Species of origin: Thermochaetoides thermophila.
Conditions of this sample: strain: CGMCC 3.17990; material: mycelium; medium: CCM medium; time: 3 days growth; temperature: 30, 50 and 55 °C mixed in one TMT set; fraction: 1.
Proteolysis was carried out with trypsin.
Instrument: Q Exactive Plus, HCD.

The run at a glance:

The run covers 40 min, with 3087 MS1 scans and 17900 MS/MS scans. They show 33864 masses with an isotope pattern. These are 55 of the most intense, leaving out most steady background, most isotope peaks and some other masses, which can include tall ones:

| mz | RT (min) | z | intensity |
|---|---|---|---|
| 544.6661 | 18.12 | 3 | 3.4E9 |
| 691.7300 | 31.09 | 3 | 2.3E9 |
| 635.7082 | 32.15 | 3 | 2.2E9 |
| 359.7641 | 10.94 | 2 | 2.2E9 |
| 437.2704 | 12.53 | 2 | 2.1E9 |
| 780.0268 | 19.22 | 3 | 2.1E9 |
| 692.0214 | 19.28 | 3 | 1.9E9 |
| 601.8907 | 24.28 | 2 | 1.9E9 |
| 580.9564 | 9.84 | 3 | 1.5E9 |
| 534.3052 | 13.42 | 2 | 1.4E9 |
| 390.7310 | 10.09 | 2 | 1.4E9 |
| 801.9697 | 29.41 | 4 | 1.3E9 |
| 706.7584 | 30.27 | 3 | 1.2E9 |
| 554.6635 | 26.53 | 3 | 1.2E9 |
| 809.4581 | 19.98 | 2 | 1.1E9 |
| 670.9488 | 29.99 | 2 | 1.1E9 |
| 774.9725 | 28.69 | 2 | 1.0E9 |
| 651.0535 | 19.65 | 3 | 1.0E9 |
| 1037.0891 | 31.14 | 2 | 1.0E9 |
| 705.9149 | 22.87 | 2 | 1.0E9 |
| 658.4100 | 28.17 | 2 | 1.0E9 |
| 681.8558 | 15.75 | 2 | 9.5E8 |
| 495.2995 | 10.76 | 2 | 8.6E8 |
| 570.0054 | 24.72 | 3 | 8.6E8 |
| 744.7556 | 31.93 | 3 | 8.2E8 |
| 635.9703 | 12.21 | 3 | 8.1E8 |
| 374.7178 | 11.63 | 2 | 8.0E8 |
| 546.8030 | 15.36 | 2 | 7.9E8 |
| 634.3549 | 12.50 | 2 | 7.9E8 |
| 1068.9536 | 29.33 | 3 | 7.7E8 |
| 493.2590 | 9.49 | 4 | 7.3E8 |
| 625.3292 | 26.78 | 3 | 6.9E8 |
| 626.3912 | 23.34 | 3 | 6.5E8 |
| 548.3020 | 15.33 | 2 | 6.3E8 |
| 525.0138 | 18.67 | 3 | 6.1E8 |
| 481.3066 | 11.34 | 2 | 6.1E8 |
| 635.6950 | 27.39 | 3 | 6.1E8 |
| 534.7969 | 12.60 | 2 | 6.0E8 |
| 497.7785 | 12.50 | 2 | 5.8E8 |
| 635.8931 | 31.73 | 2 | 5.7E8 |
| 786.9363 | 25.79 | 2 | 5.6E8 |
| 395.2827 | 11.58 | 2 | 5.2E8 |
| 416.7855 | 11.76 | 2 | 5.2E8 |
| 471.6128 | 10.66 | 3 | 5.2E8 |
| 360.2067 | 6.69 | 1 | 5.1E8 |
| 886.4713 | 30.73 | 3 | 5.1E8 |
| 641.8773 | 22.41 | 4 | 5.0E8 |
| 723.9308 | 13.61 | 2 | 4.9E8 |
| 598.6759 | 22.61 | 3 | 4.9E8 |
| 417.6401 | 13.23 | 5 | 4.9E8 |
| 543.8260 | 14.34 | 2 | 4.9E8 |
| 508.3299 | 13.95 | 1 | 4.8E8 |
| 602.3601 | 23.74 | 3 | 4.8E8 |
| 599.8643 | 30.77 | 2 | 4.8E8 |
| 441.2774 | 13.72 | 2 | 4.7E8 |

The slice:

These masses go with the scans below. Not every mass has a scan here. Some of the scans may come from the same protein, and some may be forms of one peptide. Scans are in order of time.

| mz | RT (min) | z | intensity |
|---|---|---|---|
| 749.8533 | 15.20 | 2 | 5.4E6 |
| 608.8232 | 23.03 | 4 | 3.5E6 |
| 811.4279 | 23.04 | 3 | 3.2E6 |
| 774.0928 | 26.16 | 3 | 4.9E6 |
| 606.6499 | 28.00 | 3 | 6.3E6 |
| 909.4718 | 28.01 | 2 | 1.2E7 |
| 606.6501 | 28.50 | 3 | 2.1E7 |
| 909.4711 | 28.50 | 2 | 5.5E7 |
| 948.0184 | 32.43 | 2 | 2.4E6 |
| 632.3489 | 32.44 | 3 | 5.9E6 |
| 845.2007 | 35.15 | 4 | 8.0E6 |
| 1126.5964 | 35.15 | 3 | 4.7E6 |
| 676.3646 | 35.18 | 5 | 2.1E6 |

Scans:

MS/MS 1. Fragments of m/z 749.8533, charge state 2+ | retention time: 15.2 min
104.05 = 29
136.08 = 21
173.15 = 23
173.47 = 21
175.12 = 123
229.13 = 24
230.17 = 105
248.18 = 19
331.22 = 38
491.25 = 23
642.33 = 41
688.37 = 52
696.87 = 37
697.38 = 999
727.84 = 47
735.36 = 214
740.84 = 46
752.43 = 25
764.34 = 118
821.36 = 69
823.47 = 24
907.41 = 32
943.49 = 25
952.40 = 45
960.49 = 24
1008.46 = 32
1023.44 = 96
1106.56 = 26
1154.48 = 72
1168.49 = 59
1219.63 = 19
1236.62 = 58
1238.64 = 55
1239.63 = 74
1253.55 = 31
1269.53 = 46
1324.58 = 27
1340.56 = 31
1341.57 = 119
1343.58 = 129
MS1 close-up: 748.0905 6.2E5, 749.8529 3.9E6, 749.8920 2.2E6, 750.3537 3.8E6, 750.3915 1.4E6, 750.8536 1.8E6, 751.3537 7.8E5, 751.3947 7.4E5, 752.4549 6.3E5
Interpretation: [TMT6plex]-TC[Carbamidomethyl]TGDGMAMVAR
Confidence: very high
Explained peaks: 735.36 y7, 175.12 y1, 764.34 b5, 230.17 intact tag, 1023.44 b8, 1154.48 b9, 821.36 b6, 1168.49 y11, 740.84 parent-18(2+), 952.40 b7, 331.22 b1, 907.41 y9, 1008.46 y10, 1253.55 b10, 104.05 M immonium, 1324.58 b11, 229.13 y2-17, 491.25 b2

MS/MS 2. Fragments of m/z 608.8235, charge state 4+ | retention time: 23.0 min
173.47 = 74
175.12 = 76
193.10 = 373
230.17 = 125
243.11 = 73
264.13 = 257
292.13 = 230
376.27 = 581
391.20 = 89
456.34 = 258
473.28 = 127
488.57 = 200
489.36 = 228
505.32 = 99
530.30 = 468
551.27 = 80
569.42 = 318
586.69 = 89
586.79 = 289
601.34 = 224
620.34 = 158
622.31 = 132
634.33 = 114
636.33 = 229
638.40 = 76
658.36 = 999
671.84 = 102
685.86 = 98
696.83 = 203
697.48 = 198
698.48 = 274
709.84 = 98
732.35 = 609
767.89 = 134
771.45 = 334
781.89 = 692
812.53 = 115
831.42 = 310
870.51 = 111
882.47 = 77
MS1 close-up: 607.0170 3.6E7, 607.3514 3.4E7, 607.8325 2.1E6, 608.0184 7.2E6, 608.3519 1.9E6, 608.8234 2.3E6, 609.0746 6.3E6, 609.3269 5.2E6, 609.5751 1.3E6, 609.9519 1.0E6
Interpretation: [TMT6plex]-YAVIDH[Carbamidomethyl]EYDAVVIGAGGAGLR
Confidence: very low
Runners-up: [TMT6plex]-YAVIDHEYD[Carbamidomethyl]AVVIGAGGAGLR [very low]; [TMT6plex]-YAVID[Carbamidomethyl]HEYDAVVIGAGGAGLR [very low]; [TMT6plex]-YAVIDHE[Carbamidomethyl]YDAVVIGAGGAGLR [very low]
The fragments leave the site open.
Explained peaks under the best match: 658.36 y8, 781.89 b11(2+), 732.35 b10(2+), 530.30 y6, 771.45 y9, 831.42 b12(2+), 601.34 y7, 696.83 b9(2+), 473.28 y5, 230.17 intact tag, 870.51 y10, 175.12 y1, 243.11 int(GAGG)

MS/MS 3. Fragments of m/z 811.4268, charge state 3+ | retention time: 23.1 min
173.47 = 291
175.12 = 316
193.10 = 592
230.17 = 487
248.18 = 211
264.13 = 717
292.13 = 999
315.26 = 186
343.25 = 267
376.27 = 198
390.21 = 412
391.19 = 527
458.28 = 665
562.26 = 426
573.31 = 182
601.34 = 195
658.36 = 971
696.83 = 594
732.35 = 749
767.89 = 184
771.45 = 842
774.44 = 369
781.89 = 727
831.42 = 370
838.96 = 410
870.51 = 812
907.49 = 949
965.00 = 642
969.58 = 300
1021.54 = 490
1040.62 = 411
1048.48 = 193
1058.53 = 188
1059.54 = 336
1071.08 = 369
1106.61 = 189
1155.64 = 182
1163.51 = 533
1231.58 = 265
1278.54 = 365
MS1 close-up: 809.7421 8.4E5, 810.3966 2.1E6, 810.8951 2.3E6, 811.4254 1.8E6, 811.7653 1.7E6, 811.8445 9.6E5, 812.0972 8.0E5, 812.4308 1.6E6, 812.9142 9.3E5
Interpretation: [TMT6plex]-YAVIDH[Carbamidomethyl]EYDAVVIGAGGAGLR
Confidence: very low
Runners-up: [TMT6plex]-YAVID[Carbamidomethyl]HEYDAVVIGAGGAGLR [very low]; [TMT6plex]-YAVIDHE[Carbamidomethyl]YDAVVIGAGGAGLR [very low]
The fragments leave the site open.
Explained peaks under the best match: 658.36 y8, 771.45 y9, 870.51 y10, 732.35 b10(2+), 781.89 b11(2+), 696.83 b9(2+), 230.17 intact tag, 1040.62 y12, 831.42 b12(2+), 175.12 y1, 969.58 y11, 601.34 y7, 1155.64 y13

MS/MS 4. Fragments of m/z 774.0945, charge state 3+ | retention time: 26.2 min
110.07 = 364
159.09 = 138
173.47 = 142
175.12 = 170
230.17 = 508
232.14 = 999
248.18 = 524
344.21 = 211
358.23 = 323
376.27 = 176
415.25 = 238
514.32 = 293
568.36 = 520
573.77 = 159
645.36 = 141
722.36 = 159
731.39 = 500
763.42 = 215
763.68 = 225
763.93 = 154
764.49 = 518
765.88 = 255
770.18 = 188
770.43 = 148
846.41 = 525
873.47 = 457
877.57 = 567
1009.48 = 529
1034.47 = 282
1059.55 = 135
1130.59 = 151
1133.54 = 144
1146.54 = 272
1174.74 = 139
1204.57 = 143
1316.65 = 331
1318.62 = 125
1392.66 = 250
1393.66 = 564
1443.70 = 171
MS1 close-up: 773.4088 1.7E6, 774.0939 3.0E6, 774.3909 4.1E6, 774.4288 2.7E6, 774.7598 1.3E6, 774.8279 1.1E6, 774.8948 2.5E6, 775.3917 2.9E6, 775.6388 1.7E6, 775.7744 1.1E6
Interpretation: [TMT6plex]-QPIPVLPTVHYN[Deamidated]MGGIPTR
Confidence: very high
Explained peaks: 877.57 b6, 1009.48 y9, 846.41 y8, 568.36 b3, 764.49 b5, 230.17 intact tag, 731.39 y7, 110.07 H immonium, 358.23 b1, 1146.54 y10, 1443.70 y13, 175.12 y1, 722.36 y13(2+), 573.77 y10(2+), 1174.74 b9

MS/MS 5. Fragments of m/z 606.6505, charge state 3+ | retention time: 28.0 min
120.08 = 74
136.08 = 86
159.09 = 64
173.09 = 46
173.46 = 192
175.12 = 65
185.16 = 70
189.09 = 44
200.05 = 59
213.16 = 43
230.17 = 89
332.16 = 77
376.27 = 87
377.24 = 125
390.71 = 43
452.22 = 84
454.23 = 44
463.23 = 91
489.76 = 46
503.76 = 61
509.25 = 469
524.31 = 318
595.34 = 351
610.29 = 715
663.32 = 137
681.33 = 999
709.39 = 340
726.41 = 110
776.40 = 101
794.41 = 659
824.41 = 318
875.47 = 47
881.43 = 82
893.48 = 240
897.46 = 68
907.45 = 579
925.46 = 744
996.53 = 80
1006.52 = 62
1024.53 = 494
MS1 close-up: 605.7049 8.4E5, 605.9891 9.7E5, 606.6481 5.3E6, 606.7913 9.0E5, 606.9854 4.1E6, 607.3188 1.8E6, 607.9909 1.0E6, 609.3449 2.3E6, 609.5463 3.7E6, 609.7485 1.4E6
Interpretation: [TMT6plex]-FFANN[Deamidated]TVLATGGYGR
Confidence: very high
Explained peaks: 681.33 y7, 925.46 b6, 610.29 y6, 794.41 y8, 907.45 b6-18, 1024.53 b7, 509.25 y5, 595.34 b3, 709.39 b4, 524.31 b2, 824.41 b5, 893.48 y9, 663.32 y7-18, 377.24 b1, 776.40 y8-18, 230.17 intact tag, 136.08 Y immonium, 452.22 y4, 996.53 a7, 332.16 y7-18(2+), 120.08 F immonium, 185.16 int(VL-28), 897.46 a6, 175.12 y1, 1006.52 b7-18, 875.47 y9-18, 173.09 int(AT), 213.16 int(VL)

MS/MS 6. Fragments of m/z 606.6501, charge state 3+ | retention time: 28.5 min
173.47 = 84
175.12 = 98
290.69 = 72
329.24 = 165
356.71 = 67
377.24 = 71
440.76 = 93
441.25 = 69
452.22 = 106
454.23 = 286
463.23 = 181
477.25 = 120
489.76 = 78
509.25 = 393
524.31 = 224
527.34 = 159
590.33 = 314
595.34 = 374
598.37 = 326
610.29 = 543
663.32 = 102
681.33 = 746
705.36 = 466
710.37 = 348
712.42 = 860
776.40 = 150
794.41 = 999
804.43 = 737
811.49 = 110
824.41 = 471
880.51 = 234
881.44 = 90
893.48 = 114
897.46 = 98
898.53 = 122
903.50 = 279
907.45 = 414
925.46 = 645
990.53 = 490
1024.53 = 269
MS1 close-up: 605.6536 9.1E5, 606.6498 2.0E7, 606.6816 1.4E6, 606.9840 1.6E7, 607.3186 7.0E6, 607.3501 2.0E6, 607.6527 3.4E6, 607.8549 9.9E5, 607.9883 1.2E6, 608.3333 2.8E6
Same precursor as scan 5. A modification may sit on another residue here, which would move the fragments between the two sites. Shared peaks include that scan's b7, y1, y4, y5, y6, y7, y8 and y9.
Interpretation: [TMT6plex]-FFAN[Deamidated]NTVLATGGYGR
Confidence: high
Explained peaks: 794.41 y8, 681.33 y7, 925.46 b6, 610.29 y6, 824.41 b5, 907.45 b6-18, 509.25 y5, 595.34 b3, 710.37 b4, 1024.53 b7, 524.31 b2, 776.40 y8-18, 893.48 y9, 452.22 y4, 663.32 y7-18, 175.12 y1, 897.46 a6, 377.24 b1

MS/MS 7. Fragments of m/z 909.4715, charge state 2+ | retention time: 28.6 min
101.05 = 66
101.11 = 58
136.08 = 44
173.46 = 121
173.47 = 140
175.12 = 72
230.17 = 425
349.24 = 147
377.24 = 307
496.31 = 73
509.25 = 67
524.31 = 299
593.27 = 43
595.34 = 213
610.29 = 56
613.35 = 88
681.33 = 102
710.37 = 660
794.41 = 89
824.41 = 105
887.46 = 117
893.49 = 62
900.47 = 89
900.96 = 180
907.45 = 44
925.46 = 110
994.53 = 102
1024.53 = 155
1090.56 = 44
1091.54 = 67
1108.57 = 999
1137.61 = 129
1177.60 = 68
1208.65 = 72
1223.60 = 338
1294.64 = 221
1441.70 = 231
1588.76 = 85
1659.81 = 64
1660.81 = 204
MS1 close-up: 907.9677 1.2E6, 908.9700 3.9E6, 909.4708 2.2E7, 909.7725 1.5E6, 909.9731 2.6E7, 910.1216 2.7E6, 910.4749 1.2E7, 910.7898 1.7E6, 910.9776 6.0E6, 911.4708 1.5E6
Same neutral mass as scan 6, at another charge and at about the same time. The peaks in common include scan 6's b6, b7, y1, y5, y6, y7, y8 and y9.
Interpretation: [TMT6plex]-FFAN[Deamidated]NTVLATGGYGR
Confidence: very high
Explained peaks: 1108.57 y11, 710.37 b4, 230.17 intact tag, 1223.60 y12, 377.24 b1, 524.31 b2, 1441.70 y14, 1294.64 y13, 595.34 b3, 900.96 parent-17(2+), 1024.53 b7, 349.24 a1, 1137.61 b8, 925.46 b6, 824.41 b5, 994.53 y10, 681.33 y7, 900.47 parent-18(2+), 794.41 y8, 496.31 a2, 175.12 y1, 1208.65 b9, 1091.54 y11-17, 509.25 y5, 893.49 y9, 610.29 y6, 907.45 b6-18, 136.08 Y immonium, 1090.56 y11-18, 593.27 y6-17

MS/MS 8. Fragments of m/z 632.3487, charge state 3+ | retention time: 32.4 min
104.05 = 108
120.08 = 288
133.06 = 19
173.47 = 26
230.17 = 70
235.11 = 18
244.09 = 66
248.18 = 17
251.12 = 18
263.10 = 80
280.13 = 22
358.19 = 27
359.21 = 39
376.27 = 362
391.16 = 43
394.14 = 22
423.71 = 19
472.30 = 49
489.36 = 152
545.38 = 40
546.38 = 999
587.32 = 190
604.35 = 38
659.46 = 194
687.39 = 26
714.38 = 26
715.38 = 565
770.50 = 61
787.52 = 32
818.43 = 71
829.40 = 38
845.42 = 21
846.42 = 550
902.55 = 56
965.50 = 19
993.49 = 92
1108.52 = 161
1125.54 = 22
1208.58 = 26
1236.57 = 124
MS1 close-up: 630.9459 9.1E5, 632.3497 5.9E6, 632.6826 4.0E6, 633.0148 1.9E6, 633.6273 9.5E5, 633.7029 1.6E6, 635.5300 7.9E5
Interpretation: [TMT6plex]-EIDQMFN[Deamidated]QIGIK[TMT6plex]
Confidence: very high
Explained peaks: 546.38 y3, 715.38 b4, 846.42 b5, 376.27 y1, 120.08 F immonium, 659.46 y4, 587.32 b3, 1108.52 b7, 489.36 y2, 1236.57 b8, 104.05 M immonium, 993.49 b6, 263.10 int(FN[Deamidated]), 818.43 a5, 230.17 intact tag, 244.09 int(DQ), 770.50 y5-17, 902.55 y6, 472.30 b2, 391.16 int(FN[Deamidated]Q), 359.21 b1, 829.40 b5-17, 787.52 y5, 687.39 a4, 1208.58 a8, 394.14 int(MFN[Deamidated]), 965.50 a6, 235.11 int(FN[Deamidated]-28)

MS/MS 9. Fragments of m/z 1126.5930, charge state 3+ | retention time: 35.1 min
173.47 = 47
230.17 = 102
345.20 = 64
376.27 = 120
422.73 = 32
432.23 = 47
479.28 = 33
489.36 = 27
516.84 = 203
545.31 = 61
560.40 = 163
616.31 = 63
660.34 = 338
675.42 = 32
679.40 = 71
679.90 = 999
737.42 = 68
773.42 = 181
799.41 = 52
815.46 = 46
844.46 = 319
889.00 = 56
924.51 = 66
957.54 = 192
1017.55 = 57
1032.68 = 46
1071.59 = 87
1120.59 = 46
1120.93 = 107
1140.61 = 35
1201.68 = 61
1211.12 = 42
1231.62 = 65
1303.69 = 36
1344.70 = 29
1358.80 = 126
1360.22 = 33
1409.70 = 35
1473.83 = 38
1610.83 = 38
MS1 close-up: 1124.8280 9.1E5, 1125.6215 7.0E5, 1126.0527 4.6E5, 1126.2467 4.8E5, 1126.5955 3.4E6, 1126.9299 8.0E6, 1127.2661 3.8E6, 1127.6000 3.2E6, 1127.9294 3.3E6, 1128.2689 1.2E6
Interpretation: [TMT6plex]-DSIDIAINC[Carbamidomethyl]IGEAFGVDPNDK[TMT6plex]DAIK[TMT6plex]
Confidence: very high
Explained peaks: 679.90 y8(2+), 660.34 b4, 844.46 b6, 516.84 y5(2+), 957.54 b7, 773.42 b5, 560.40 y3, 1358.80 y8, 376.27 y1, 1120.93 parent-17(3+), 230.17 intact tag, 1071.59 b8, 737.42 y9(2+), 924.51 y13(2+), 1231.62 b9, 345.20 b1, 545.31 b3, 1017.55 y15(2+), 889.00 y12(2+), 799.41 int(PNDK[TMT6plex]D), 432.23 b2, 815.46 y11(2+), 1120.59 parent-18(3+), 1032.68 y5, 1211.12 y18(2+), 1473.83 y9, 1409.70 b22(2+), 675.42 y4, 1344.70 b10, 489.36 y2

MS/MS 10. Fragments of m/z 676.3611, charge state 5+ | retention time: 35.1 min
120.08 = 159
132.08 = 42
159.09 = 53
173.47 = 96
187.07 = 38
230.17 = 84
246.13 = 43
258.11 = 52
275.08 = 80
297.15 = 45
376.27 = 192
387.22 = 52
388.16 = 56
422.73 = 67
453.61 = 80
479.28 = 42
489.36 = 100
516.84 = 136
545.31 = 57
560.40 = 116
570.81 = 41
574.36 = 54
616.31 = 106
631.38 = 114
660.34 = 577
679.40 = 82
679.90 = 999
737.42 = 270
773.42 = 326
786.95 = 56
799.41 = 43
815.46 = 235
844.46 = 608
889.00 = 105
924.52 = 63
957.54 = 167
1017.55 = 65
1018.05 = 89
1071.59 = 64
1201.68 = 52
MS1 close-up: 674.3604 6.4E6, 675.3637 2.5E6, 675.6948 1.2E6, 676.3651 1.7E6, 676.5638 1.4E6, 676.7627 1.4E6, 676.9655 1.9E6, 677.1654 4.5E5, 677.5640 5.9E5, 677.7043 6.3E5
The same neutral mass as scan 9, in a different charge state and at about the same time. The peaks in common include that scan's y3, y5(2+), y8(2+), y9(2+), y11(2+), y12(2+), y13(2+) and y15(2+).
Interpretation: [TMT6plex]-DSIDIAINC[Carbamidomethyl]IGEAFGVDPNDK[TMT6plex]DAIK[TMT6plex]
Confidence: very high
Explained peaks: 679.90 y8(2+), 844.46 b6, 660.34 b4, 773.42 b5, 737.42 y9(2+), 815.46 y11(2+), 376.27 y1, 957.54 b7, 120.08 F immonium, 516.84 y5(2+), 560.40 y3, 631.38 y7(2+), 889.00 y12(2+), 489.36 y2, 1018.05 y15(2+) isotope, 230.17 intact tag, 275.08 int(NC[Carbamidomethyl]), 453.61 y8(3+), 1017.55 y15(2+), 1071.59 b8, 924.52 y13(2+), 545.31 b3, 388.16 int(INC[Carbamidomethyl]), 786.95 y10(2+), 574.36 y6(2+), 258.11 int(GEA), 799.41 int(PNDK[TMT6plex]D), 187.07 int(GE)

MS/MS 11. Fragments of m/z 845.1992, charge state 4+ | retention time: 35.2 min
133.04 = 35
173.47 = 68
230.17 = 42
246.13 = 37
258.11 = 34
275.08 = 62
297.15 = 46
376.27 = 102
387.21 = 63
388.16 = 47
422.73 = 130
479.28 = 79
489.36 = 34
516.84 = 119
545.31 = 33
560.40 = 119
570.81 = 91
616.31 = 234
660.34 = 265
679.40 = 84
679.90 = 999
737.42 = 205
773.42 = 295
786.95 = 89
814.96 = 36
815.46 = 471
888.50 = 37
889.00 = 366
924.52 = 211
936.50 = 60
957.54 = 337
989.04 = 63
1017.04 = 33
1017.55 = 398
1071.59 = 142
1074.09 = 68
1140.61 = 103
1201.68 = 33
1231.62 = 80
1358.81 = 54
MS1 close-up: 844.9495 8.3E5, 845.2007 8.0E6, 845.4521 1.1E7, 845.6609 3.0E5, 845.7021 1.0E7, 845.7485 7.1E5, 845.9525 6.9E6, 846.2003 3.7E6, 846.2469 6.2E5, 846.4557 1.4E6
Same neutral mass as scan 10, in a different charge state and at about the same time. Recurring here: scan 10's y5(2+), y8(2+), y9(2+), y10(2+), y11(2+), y12(2+), y13(2+) and y15(2+).
Interpretation: [TMT6plex]-DSIDIAINC[Carbamidomethyl]IGEAFGVDPNDK[TMT6plex]DAIK[TMT6plex]
Confidence: very high
Explained peaks: 679.90 y8(2+), 815.46 y11(2+), 1017.55 y15(2+), 889.00 y12(2+), 957.54 b7, 773.42 b5, 660.34 b4, 924.52 y13(2+), 737.42 y9(2+), 1071.59 b8, 516.84 y5(2+), 560.40 y3, 376.27 y1, 786.95 y10(2+), 1231.62 b9, 1074.09 y16(2+), 989.04 y14(2+), 275.08 int(NC[Carbamidomethyl]), 1358.81 y8, 388.16 int(INC[Carbamidomethyl]), 230.17 intact tag, 133.04 C(cam) immonium, 258.11 int(GEA), 489.36 y2, 545.31 b3

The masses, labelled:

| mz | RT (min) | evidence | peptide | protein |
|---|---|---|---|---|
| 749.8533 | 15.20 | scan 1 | [TMT6plex]-TC[Carbamidomethyl]TGDGMAMVAR | Succinate dehydrogenase [ubiquinone] flavoprotein subunit, mitochondrial (G0SCP6) |
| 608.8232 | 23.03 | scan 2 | [TMT6plex]-YAVIDH[Carbamidomethyl]EYDAVVIGAGGAGLR (only a guess) | Succinate dehydrogenase [ubiquinone] flavoprotein subunit, mitochondrial (G0SCP6), if the peptide is right |
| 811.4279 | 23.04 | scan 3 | [TMT6plex]-YAVIDH[Carbamidomethyl]EYDAVVIGAGGAGLR (only a guess) | Succinate dehydrogenase [ubiquinone] flavoprotein subunit, mitochondrial (G0SCP6), if the peptide is right |
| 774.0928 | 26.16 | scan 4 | [TMT6plex]-QPIPVLPTVHYN[Deamidated]MGGIPTR | Succinate dehydrogenase [ubiquinone] flavoprotein subunit, mitochondrial (G0SCP6) |
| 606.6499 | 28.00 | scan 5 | [TMT6plex]-FFANN[Deamidated]TVLATGGYGR | Succinate dehydrogenase [ubiquinone] flavoprotein subunit, mitochondrial (G0SCP6) |
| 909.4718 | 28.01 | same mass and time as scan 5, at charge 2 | [TMT6plex]-FFANN[Deamidated]TVLATGGYGR | Succinate dehydrogenase [ubiquinone] flavoprotein subunit, mitochondrial (G0SCP6) |
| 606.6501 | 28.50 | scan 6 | [TMT6plex]-FFAN[Deamidated]NTVLATGGYGR | Succinate dehydrogenase [ubiquinone] flavoprotein subunit, mitochondrial (G0SCP6) |
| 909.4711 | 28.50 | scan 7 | [TMT6plex]-FFAN[Deamidated]NTVLATGGYGR | Succinate dehydrogenase [ubiquinone] flavoprotein subunit, mitochondrial (G0SCP6) |
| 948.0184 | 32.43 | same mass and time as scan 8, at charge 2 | [TMT6plex]-EIDQMFN[Deamidated]QIGIK[TMT6plex] | Succinate dehydrogenase [ubiquinone] flavoprotein subunit, mitochondrial (G0SCP6) |
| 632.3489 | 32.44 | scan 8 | [TMT6plex]-EIDQMFN[Deamidated]QIGIK[TMT6plex] | Succinate dehydrogenase [ubiquinone] flavoprotein subunit, mitochondrial (G0SCP6) |
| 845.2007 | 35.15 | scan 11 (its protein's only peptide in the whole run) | [TMT6plex]-DSIDIAINC[Carbamidomethyl]IGEAFGVDPNDK[TMT6plex]DAIK[TMT6plex] | Small glutamine-rich tetratricopeptide repeat-containing protein 2-like protein (G0S4K2) (rests on one peptide) |
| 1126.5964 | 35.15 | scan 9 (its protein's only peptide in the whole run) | [TMT6plex]-DSIDIAINC[Carbamidomethyl]IGEAFGVDPNDK[TMT6plex]DAIK[TMT6plex] | Small glutamine-rich tetratricopeptide repeat-containing protein 2-like protein (G0S4K2) (rests on one peptide) |
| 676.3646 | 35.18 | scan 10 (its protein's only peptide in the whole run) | [TMT6plex]-DSIDIAINC[Carbamidomethyl]IGEAFGVDPNDK[TMT6plex]DAIK[TMT6plex] | Small glutamine-rich tetratricopeptide repeat-containing protein 2-like protein (G0S4K2) (rests on one peptide) |

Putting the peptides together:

- Scans 1, 4, 5, 6, 7 and 8: 4 peptides of Succinate dehydrogenase [ubiquinone] flavoprotein subunit, mitochondrial (CTHT_0057970, G0SCP6, Chaetomium thermophilum). These scans cover residues 248-262, 272-283, 399-417 and 543-554 of its 649 residues. Scans 2 and 3 may belong here too.